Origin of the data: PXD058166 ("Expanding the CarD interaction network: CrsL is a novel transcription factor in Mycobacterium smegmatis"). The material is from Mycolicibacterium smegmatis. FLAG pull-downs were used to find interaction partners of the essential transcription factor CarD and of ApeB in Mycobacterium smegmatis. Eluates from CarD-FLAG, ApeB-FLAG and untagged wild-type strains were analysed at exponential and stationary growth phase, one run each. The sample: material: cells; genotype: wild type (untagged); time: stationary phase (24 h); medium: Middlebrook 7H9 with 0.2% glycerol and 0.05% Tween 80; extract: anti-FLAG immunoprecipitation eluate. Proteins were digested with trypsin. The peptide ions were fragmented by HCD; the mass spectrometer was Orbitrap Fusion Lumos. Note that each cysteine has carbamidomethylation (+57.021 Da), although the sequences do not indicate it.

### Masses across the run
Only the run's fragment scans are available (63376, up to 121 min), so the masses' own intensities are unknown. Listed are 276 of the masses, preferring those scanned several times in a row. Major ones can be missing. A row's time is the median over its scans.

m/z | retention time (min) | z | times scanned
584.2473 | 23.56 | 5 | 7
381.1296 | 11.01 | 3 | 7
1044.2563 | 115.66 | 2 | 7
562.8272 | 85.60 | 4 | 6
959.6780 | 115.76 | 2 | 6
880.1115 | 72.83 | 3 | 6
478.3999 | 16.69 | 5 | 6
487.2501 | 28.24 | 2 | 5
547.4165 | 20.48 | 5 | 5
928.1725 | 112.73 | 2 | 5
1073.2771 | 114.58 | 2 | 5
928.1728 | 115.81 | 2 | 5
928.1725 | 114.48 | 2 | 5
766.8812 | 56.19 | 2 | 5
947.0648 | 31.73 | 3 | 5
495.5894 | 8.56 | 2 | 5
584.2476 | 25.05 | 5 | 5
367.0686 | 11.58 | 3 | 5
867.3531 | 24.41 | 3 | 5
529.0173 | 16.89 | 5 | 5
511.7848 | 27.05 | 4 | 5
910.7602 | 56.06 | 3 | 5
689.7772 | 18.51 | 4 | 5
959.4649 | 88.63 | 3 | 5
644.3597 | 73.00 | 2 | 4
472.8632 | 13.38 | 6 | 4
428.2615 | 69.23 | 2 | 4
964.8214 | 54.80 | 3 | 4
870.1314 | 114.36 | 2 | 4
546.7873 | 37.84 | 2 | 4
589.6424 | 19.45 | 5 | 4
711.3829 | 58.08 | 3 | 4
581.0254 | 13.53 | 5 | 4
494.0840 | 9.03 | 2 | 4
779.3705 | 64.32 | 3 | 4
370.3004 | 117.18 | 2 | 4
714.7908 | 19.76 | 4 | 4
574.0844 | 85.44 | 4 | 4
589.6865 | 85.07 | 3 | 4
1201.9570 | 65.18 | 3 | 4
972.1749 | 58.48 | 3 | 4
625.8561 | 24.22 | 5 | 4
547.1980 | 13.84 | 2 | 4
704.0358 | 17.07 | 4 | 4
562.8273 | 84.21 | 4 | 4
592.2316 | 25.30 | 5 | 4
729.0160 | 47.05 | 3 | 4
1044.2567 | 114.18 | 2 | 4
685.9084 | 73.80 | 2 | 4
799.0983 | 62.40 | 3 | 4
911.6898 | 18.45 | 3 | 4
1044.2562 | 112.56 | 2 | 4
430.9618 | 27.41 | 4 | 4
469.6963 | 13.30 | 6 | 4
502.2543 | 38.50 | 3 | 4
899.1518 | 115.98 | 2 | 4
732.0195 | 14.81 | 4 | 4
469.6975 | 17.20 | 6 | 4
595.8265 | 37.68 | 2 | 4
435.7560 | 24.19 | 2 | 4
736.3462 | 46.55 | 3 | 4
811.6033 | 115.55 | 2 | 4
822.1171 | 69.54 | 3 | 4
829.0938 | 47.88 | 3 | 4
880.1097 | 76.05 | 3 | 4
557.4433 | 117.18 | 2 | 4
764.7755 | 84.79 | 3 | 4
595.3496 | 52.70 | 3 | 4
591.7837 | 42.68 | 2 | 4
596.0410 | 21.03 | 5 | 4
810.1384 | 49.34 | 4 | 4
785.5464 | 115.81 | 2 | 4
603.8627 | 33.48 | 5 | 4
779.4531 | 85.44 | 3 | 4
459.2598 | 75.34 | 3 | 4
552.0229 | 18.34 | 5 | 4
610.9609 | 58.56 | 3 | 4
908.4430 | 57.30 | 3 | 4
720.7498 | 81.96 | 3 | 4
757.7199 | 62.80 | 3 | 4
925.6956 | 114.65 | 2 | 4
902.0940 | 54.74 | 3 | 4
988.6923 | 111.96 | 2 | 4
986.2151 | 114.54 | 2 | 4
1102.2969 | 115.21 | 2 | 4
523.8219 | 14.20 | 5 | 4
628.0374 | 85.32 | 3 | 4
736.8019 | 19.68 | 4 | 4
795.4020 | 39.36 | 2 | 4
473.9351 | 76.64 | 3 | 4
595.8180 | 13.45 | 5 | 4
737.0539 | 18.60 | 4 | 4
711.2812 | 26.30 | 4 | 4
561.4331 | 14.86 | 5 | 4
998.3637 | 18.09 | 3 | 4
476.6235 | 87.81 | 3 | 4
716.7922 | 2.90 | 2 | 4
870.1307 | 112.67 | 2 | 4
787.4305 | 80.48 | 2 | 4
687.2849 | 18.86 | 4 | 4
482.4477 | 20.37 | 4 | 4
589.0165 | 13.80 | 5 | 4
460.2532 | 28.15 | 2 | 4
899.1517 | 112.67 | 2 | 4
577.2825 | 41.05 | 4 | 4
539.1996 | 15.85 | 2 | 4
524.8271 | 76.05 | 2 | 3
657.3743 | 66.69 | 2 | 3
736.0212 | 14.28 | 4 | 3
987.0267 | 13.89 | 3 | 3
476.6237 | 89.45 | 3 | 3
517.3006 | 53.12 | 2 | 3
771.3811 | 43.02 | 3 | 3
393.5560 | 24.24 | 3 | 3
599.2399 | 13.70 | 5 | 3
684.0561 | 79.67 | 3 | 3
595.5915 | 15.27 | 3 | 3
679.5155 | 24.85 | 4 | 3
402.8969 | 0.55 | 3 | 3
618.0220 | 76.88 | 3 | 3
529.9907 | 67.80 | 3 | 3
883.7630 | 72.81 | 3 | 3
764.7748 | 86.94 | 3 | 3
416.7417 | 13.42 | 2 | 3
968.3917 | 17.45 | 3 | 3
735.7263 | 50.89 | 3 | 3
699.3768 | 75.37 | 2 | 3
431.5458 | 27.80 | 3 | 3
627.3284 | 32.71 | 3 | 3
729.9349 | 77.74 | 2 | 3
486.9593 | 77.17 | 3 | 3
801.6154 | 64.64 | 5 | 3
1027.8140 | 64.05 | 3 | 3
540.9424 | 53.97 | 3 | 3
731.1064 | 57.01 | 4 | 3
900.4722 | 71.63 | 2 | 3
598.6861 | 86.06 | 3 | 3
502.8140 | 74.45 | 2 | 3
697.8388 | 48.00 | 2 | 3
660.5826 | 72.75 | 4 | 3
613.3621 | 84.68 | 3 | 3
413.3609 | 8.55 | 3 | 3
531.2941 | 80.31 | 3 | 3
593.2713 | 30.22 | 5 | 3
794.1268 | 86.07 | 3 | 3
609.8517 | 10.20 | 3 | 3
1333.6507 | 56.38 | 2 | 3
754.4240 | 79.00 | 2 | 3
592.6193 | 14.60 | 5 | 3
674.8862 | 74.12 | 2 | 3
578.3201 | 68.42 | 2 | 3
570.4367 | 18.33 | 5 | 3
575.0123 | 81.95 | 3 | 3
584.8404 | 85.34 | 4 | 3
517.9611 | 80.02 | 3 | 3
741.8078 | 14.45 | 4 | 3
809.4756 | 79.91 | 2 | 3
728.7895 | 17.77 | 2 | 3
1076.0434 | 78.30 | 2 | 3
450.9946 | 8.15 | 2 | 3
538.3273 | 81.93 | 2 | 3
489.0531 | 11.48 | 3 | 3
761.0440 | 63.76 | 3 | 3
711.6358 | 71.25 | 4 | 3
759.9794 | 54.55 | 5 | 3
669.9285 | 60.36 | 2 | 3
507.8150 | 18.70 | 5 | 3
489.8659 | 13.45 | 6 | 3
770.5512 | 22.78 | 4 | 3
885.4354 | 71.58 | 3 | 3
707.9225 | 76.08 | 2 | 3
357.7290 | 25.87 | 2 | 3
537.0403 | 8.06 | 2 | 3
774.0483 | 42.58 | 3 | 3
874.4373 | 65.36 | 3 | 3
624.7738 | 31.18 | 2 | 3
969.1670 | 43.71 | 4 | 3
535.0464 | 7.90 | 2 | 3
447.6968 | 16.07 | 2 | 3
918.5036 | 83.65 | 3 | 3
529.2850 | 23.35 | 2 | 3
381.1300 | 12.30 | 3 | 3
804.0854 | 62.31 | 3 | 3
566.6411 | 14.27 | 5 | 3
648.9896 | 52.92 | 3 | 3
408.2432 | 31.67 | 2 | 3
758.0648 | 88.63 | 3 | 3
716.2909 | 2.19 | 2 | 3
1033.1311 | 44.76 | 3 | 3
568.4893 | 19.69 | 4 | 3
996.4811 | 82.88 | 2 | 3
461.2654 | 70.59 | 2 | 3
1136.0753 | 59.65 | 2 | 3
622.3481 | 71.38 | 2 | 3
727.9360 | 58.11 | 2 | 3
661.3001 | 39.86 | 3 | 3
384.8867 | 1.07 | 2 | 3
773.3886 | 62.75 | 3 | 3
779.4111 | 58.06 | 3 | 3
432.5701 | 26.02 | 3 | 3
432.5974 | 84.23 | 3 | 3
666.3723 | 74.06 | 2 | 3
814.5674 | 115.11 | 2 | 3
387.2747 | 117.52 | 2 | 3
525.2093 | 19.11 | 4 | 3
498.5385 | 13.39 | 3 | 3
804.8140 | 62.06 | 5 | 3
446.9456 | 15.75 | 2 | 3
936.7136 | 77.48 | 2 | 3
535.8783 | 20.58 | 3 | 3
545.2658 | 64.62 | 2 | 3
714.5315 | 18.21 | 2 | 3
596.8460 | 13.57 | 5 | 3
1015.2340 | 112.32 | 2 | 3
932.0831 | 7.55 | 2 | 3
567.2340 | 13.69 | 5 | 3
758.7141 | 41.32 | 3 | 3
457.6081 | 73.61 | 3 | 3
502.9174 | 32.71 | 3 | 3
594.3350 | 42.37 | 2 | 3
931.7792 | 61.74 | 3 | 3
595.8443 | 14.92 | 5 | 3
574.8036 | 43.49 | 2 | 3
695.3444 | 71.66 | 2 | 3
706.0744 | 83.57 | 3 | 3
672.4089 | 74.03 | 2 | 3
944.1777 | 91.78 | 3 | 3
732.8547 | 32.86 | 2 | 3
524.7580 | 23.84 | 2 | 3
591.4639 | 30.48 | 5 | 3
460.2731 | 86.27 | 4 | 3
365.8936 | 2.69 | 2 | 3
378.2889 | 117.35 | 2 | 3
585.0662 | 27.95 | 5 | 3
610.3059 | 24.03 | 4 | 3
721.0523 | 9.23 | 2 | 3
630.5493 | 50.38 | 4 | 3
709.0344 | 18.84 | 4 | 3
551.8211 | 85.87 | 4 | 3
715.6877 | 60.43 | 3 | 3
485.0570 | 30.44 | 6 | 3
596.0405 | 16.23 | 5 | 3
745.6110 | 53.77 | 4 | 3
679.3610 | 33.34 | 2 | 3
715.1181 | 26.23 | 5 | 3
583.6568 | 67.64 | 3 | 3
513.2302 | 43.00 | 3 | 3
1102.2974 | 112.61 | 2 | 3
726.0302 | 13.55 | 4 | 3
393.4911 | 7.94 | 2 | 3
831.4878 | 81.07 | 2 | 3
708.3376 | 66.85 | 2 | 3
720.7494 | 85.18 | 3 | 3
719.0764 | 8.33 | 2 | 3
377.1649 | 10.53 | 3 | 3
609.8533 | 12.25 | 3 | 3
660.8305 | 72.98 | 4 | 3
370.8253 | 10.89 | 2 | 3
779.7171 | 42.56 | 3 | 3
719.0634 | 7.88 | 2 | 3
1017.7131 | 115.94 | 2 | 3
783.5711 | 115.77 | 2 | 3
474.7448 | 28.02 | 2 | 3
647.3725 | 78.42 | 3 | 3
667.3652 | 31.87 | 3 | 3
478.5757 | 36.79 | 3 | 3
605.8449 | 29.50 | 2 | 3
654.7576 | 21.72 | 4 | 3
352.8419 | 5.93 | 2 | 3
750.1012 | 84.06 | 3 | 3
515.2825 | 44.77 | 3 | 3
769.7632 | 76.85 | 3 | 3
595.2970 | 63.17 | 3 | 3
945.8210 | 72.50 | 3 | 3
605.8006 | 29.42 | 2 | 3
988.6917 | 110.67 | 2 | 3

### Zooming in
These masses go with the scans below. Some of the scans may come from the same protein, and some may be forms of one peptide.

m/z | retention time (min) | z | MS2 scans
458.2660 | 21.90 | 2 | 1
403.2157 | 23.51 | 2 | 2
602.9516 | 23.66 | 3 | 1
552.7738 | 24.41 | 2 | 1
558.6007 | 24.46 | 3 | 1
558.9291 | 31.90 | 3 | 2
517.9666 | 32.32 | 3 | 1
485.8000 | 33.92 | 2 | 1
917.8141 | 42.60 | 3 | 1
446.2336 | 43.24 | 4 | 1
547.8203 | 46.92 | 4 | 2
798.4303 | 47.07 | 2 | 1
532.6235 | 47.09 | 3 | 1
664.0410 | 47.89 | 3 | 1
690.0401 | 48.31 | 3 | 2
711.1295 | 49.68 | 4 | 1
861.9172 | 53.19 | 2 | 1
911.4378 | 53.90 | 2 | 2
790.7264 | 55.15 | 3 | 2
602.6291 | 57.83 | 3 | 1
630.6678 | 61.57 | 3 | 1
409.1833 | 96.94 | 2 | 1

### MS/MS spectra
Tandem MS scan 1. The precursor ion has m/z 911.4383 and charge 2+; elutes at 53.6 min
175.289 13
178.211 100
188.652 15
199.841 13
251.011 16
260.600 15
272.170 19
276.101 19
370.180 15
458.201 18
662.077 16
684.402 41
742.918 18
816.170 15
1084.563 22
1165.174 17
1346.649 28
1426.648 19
Annotated peaks:
mz,ion
276.101,b2
458.201,b4-H2O
684.402,y6
1084.563,y10
1346.649,y12
Peptide: M(ox)QTVFDADVDPALLDR - 90%

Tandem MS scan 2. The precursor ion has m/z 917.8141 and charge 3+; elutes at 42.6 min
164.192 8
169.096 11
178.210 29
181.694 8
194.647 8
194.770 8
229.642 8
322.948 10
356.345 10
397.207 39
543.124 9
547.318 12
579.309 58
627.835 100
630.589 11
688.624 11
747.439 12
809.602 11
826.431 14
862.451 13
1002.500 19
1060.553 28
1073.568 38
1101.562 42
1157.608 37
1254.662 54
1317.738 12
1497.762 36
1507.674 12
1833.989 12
Annotated peaks:
mz,ion
169.096,int. PA
397.207,int. PAID
547.318,y5
579.309,y11++
627.835,y12++
747.439,y7
862.451,y8
1002.500,b10
1060.553,y10
1073.568,a11
1101.562,b11
1157.608,y11
1254.662,y12
1497.762,b15
Peptide: GYVRPVEGSGVPAIDPPPTDTVSITAR - 90%

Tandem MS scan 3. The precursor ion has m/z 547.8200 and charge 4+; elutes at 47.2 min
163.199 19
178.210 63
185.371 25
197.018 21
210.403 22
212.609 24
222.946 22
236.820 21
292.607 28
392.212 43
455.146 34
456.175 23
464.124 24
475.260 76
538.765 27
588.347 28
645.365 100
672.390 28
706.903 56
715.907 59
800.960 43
Annotated peaks:
mz,ion
475.260,y4
588.347,y5
645.365,y6
672.390,b12++
706.903,b13-H2O++
715.907,b13++
800.960,b15++
Peptide: KRPLPFPPEPLASIGIQATR - 90%

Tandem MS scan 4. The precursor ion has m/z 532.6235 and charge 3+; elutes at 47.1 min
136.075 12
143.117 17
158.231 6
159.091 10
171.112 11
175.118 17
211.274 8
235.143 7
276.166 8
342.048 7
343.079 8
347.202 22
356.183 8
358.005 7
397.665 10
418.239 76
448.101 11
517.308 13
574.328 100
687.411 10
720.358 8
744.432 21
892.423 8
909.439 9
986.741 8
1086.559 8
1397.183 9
Annotated peaks:
mz,ion
136.075,immonium Y
143.117,a2
171.112,b2
175.118,y1
276.166,y2
347.202,y3
418.239,y4
517.308,y5
574.328,y6
687.411,y7
744.432,y8
892.423,b9-NH3
909.439,b9
Peptide: VAYVNGFTGLGVAATR - 99%

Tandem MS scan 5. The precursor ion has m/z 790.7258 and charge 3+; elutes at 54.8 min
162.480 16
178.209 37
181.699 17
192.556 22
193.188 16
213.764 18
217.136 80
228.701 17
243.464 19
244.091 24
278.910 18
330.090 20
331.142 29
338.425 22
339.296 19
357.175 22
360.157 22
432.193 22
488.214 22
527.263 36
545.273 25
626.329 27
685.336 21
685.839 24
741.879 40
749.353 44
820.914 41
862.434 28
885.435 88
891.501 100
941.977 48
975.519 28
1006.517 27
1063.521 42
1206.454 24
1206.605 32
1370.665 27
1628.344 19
Annotated peaks:
mz,ion
217.136,a2
244.091,int. DQ
357.175,int. LDQ
360.157,b3
488.214,b4
685.336,y12++
685.839,y12++ iso1
741.879,y13++
820.914,y15++
885.435,y16++
891.501,y8
941.977,y17++
1063.521,y19++
1206.605,y11
Peptide: MLDQIESALYAEDPKFASSVR - 99%

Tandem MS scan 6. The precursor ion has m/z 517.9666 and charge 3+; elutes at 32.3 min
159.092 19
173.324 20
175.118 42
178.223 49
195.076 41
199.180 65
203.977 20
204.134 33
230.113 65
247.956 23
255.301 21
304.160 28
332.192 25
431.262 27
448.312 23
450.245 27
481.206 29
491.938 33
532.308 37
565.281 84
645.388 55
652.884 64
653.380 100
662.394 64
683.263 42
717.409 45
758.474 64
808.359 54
Annotated peaks:
mz,ion
204.134,y2
230.113,b2
332.192,y3
431.262,y4
532.308,y5
645.388,y6
652.884,y12-H2O++
653.380,y12-NH3++
717.409,y13-NH3++
758.474,y7
Peptide: TQQSVHLLLTVQGK - 99%

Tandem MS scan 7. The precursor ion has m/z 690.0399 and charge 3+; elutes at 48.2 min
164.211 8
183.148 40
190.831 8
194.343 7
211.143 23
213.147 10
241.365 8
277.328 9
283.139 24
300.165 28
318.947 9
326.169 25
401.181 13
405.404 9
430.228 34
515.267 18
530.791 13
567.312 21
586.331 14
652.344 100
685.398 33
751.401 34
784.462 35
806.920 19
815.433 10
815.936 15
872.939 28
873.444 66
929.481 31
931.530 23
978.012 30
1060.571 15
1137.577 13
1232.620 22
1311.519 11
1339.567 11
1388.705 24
Annotated peaks:
mz,ion
183.148,a2
211.143,b2
326.169,int. PID
430.228,y4
530.791,y9++
567.312,b5
586.331,y5
652.344,y18+++
685.398,y6
751.401,y14++
784.462,y7
806.920,y15-NH3++
815.433,y15++
815.936,y15++ iso1
872.939,y16++
929.481,y17++
931.530,y8
978.012,y18++
1060.571,y9
1137.577,b11
1232.620,y11
1388.705,y13
Peptide: IPIDQLGVGDEFVVRPGEK - 99%

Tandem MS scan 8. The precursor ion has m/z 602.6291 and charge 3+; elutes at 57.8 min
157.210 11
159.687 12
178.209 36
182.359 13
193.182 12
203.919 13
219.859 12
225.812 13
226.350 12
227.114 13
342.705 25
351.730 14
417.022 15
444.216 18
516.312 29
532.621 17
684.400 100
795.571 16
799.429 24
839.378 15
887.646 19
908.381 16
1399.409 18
Annotated peaks:
mz,ion
342.705,y6++
516.312,y4
684.400,y6
799.429,y7
908.381,b8
Peptide: MQTVFDADVDPALLDR - 90%

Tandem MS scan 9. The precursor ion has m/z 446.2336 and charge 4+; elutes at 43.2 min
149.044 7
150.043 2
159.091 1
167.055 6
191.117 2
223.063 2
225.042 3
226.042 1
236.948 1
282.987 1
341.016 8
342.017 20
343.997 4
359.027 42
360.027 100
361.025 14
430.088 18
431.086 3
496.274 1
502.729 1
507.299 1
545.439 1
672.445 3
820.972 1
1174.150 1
Annotated peaks:
mz,ion
159.091,immonium W
496.274,y8++
507.299,y4
Peptide: IVWGGYDAIYHFGRK - 60%

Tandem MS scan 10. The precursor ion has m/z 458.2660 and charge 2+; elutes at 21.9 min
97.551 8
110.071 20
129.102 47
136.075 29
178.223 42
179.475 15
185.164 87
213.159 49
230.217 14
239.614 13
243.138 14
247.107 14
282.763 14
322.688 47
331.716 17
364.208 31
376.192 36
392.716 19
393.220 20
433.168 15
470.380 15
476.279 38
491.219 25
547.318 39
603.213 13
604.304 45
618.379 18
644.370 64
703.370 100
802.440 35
Annotated peaks:
mz,ion
185.164,a2
213.159,b2
376.192,y3
392.716,y7-H2O++
491.219,y4
604.304,y5
703.370,y6
802.440,y7
Peptide: IVVIDSNR - 99%

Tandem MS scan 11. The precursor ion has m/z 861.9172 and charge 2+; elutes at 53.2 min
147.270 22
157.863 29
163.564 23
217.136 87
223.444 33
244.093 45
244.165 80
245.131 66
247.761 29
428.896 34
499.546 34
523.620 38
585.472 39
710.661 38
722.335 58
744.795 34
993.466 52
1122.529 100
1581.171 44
Annotated peaks:
mz,ion
217.136,a2
244.093,int. DQ
244.165,y2
245.131,b2
722.335,y6
1122.529,y10
Peptide: MLDQIESALYAEDPK - 90%

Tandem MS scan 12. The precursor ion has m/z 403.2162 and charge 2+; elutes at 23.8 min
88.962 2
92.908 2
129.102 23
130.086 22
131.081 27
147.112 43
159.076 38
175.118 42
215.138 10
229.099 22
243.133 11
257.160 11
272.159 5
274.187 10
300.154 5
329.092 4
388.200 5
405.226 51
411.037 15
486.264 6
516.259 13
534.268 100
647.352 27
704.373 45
Annotated peaks:
mz,ion
131.081,a2
159.076,b2
175.118,y1
215.138,int. LE-CO
243.133,int. LE
257.160,y2-NH3
272.159,b3
274.187,y2
300.154,int. GLE
388.200,y3-NH3
405.226,y3
516.259,y4-H2O
534.268,y4
647.352,y5
704.373,y6
Peptide: TGLEMVR - 99%

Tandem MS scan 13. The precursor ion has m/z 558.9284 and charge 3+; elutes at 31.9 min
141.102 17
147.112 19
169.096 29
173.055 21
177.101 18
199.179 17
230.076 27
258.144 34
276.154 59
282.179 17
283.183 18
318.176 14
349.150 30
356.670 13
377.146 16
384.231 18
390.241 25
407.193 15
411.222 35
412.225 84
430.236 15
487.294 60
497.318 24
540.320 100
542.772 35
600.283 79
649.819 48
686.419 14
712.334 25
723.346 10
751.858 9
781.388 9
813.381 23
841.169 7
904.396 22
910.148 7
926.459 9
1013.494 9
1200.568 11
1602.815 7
Annotated peaks:
mz,ion
147.112,y1
173.055,b2
230.076,b3
318.176,y3
349.150,a4
356.670,y7++
377.146,b4
407.193,y8++
542.772,y11++
600.283,y12++
649.819,y13++
712.334,y7
723.346,y14++
751.858,y15++
813.381,y8
926.459,y9
1013.494,y10
Peptide: N(deam)GGFVDASLTHGAENGK - 98%

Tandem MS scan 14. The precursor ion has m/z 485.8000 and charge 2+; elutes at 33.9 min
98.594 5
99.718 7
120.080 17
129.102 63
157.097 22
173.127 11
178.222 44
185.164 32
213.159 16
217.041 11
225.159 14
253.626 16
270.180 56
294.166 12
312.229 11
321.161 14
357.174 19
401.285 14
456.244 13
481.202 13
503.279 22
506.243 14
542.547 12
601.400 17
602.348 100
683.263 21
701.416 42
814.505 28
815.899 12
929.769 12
Annotated peaks:
mz,ion
129.102,a2
157.097,b2
185.164,int. VL-CO
213.159,int. VL
270.180,b3
312.229,int. VLV
357.174,int. VADA
503.279,y5
602.348,y6
701.416,y7
814.505,y8
Peptide: GVLVVADAVK - 90%

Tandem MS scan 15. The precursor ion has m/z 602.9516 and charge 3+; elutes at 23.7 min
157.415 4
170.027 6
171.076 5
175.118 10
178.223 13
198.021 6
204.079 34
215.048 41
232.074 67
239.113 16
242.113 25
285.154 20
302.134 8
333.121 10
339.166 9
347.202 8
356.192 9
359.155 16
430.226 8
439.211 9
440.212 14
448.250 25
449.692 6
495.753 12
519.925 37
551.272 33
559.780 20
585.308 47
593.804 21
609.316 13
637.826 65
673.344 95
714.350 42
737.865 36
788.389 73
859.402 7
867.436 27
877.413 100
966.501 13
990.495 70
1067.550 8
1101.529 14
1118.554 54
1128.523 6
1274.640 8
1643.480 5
Annotated peaks:
mz,ion
175.118,y1
204.079,a2
232.074,b2
239.113,int. HT
285.154,int. GVQ
302.134,int. TEA
333.121,b3
347.202,y3
356.192,int. AGVQ
359.155,int. TEAG
439.211,y7++
448.250,y4
495.753,y8++
551.272,y9-NH3++
559.780,y9++
585.308,y5
609.316,y10++
637.826,y11++
673.344,y12++
714.350,y6
737.865,y13++
788.389,y14++
859.402,y7-H2O
877.413,y7
990.495,y8
1101.529,y9-NH3
1118.554,y9
1274.640,y11
Peptide: ACTEAGVQIYEHTTAR - 99%

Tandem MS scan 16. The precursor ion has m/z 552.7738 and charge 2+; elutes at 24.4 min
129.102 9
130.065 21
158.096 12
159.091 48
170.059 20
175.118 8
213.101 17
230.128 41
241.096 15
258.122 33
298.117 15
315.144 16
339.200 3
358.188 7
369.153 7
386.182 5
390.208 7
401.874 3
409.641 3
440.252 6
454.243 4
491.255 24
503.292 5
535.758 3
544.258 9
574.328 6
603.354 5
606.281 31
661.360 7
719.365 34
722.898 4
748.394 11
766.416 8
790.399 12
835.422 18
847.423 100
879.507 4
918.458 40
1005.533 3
Annotated peaks:
mz,ion
159.091,immonium W
175.118,y1
230.128,a2
258.122,b2
315.144,b3
358.188,a4
386.182,b4
390.208,y3
491.255,y4
544.258,p-NH3++
606.281,y5
719.365,y6
790.399,y7
847.423,y8
918.458,y9
Peptide: WAGAIDTNTR - 99%
Probably co-isolated: VGLSSSALSQR, charge 2, m/z 552.80; its peaks: y4 503.292, y5 574.328, y6 661.360, y7 748.394, y8 835.422, y10 1005.533

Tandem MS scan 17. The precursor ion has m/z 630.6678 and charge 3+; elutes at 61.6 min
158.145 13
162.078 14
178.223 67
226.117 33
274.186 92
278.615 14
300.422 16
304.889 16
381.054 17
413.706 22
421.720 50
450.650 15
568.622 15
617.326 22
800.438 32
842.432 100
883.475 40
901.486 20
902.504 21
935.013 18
Annotated peaks:
mz,ion
226.117,int. PQ
274.186,y2
421.720,y7++
617.326,y5
800.438,b7
842.432,y7
883.475,b8-H2O
901.486,b8
Peptide: LAAHFFLTFPQLDDVR - 90%

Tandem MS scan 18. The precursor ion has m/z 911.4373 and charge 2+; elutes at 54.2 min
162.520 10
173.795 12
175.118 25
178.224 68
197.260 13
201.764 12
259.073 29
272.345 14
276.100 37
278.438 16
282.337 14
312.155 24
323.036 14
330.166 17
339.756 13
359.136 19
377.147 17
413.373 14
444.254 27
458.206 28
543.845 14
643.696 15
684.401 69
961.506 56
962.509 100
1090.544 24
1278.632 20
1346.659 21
The same precursor as scan 1. Recurring here: scan 1's b2, y6 and y12.
Annotated peaks:
mz,ion
175.118,y1
259.073,b2-NH3
276.100,b2
312.155,int. VDP
359.136,b3-H2O
377.147,b3
458.206,b4-H2O
684.401,y6
1346.659,y12
Peptide: M(ox)QTVFDADVDPALLDR - 90%
Probably co-isolated: ISELTWEPTFATPATR, charge 2, m/z 910.46; its peaks: b3 330.166, y4 444.254, y9 961.506, y10 1090.544

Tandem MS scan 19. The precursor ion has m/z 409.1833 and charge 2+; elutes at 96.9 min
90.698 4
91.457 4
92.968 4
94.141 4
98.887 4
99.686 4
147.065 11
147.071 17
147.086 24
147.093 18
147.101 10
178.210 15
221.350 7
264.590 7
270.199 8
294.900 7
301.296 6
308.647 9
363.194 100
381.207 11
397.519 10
Annotated peaks: none made
Peptide: not identified

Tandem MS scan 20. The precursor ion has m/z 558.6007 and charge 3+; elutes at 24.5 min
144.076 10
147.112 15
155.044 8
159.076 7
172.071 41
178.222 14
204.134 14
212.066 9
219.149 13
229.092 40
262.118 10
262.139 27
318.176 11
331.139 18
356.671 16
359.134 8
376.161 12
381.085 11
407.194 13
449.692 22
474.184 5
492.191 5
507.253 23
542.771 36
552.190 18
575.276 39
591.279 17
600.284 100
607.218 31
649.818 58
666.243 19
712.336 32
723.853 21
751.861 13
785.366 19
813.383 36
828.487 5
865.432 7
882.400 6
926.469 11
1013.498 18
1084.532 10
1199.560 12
Compared with scan 13, this peptide measures about 0.98 Da lighter. The peaks in common include that scan's y8, y8++, y9, y10, y11++, y12++, y13++ and y15++. Shifted by that mass: scan 13's b2 to 172.071, b3 to 229.092, b4 to 376.161.
Annotated peaks:
mz,ion
144.076,a2
147.112,y1
155.044,b2-NH3
159.076,int. AS
172.071,b2
204.134,y2
212.066,b3-NH3
229.092,b3
262.118,int. GGF
318.176,y3
356.671,y7++
359.134,b4-NH3
376.161,b4
407.194,y8++
507.253,y10++
542.771,y11++
575.276,y6
591.279,y12-H2O++
600.284,y12++
649.818,y13++
712.336,y7
751.861,y15++
813.383,y8
926.469,y9
1013.498,y10
1084.532,y11
1199.560,y12
Peptide: NGGFVDASLTHGAENGK - 99%

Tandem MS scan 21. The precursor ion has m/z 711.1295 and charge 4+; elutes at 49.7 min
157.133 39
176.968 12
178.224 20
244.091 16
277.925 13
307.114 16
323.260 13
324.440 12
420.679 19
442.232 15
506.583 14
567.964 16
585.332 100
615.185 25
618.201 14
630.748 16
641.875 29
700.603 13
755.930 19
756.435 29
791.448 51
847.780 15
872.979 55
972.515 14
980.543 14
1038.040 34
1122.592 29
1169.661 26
Annotated peaks:
mz,ion
157.133,a2
244.091,int. DQ
585.332,y10++
641.875,y11++
755.930,y13++
756.435,y13++ iso1
791.448,y14++
872.979,y15++
1122.592,y20++
1169.661,y10
Peptide: AIADQVGIDDVYAEVLPQDKADVIKR - 60%

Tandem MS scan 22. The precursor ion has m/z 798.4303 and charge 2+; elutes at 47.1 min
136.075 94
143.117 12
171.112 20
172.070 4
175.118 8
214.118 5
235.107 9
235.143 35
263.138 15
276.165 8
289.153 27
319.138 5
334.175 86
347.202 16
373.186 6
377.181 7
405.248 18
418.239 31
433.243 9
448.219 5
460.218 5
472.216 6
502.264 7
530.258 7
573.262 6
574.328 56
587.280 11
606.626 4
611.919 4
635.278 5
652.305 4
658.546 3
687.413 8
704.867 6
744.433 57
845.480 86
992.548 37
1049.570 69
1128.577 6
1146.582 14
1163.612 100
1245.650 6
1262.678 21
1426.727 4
Same neutral mass as scan 4, in a different charge state and at about the same time. The peaks in common include scan 4's b2, y1, y2, y3, y4, y6, y7 and y8.
Annotated peaks:
mz,ion
136.075,immonium Y
143.117,a2
171.112,b2
172.070,int. NG
175.118,y1
214.118,int. VN
235.107,int. AY
235.143,int. YV-CO
263.138,int. YV
276.165,y2
319.138,int. NGF
334.175,b3
347.202,y3
377.181,int. YVN
405.248,a4
418.239,y4
433.243,b4
448.219,int. AYVN
530.258,b5-NH3
574.328,y6
587.280,b6-NH3
687.413,y7
704.867,y14-NH3++
744.433,y8
845.480,y9
992.548,y10
1049.570,y11
1146.582,y12-NH3
1163.612,y12
1245.650,y13-NH3
1262.678,y13
Peptide: VAYVNGFTGLGVAATR - 99%

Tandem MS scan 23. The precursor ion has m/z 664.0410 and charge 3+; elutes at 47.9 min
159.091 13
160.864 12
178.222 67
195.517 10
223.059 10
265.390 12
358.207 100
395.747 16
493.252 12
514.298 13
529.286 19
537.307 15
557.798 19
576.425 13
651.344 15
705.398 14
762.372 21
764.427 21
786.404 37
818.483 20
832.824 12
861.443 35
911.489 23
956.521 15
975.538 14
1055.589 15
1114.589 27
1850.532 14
Annotated peaks:
mz,ion
358.207,y4
493.252,b6
514.298,y6
537.307,b12-H2O++
705.398,b8
786.404,y9
818.483,b9
Peptide: AGGGHLVLISSVLGNTGVPGGK - 90%

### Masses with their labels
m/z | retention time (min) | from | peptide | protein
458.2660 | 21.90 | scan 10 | IVVIDSNR | Oxidoreductase (A0QYH8)
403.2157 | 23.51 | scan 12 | TGLEMVR | Oxidoreductase (A0QYH8)
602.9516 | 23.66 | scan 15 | ACTEAGVQIYEHTTAR | Oxidoreductase (A0QYH8)
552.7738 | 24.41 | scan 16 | WAGAIDTNTR | Oxidoreductase (A0QYH8)
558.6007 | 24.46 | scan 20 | NGGFVDASLTHGAENGK | Oxidoreductase (A0QYH8)
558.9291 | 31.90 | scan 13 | N(deam)GGFVDASLTHGAENGK | Oxidoreductase (A0QYH8)
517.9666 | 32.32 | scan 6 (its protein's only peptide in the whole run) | TQQSVHLLLTVQGK | lprG (rests on one peptide)
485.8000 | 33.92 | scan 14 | GVLVVADAVK | Cation-transporting P-type ATPase B (A0R277)
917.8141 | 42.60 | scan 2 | GYVRPVEGSGVPAIDPPPTDTVSITAR | SURF1-like protein (I7GBU5)
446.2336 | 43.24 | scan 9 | IVWGGYDAIYHFGRK (uncertain) | Oxidoreductase (A0QYH8), if the peptide is right
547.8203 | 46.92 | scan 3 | KRPLPFPPEPLASIGIQATR | Oxidoreductase (A0QYH8)
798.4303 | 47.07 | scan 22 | VAYVNGFTGLGVAATR | Oxidoreductase (A0QYH8)
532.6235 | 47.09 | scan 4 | VAYVNGFTGLGVAATR | Oxidoreductase (A0QYH8)
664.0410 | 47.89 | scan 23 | AGGGHLVLISSVLGNTGVPGGK | Short-chain dehydrogenase/reductase SDR (I7G801)
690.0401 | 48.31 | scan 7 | IPIDQLGVGDEFVVRPGEK | Cation-transporting P-type ATPase B (A0R277)
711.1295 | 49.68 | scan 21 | AIADQVGIDDVYAEVLPQDKADVIKR (uncertain) | Cation-transporting P-type ATPase B (A0R277), if the peptide is right
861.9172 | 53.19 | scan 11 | MLDQIESALYAEDPK | Probable conserved transmembrane protein (A0R026)
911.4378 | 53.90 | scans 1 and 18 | M(ox)QTVFDADVDPALLDR | Oxidoreductase (A0QYH8)
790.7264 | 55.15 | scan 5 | MLDQIESALYAEDPKFASSVR | Probable conserved transmembrane protein (A0R026)
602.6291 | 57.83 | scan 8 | MQTVFDADVDPALLDR | Oxidoreductase (A0QYH8)
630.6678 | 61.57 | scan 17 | LAAHFFLTFPQLDDVR | Oxidoreductase (A0QYH8)
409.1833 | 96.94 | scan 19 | unknown | -

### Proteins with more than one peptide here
- Scans 1, 3, 4, 8, 10, 12, 13, 15, 16, 17, 18, 20 and 22: 9 peptides of Oxidoreductase (MSMEG_3663, A0QYH8). These scans cover residues 1-16, 71-78, 87-103, 206-221, 341-356, 361-370, 383-398 and 416-442 of its 471 residues. Scan 9 may belong here too.
- Scans 5 and 11: 2 peptides of Probable conserved transmembrane protein (MSMEG_4237, A0R026). These scans cover residues 10-30 of its 133 residues.
- Scans 7 and 14: 2 peptides of Cation-transporting P-type ATPase B (MSMEG_5014, A0R277). These scans cover residues 254-272 and 562-571 of its 743 residues. Scan 21 may belong here too.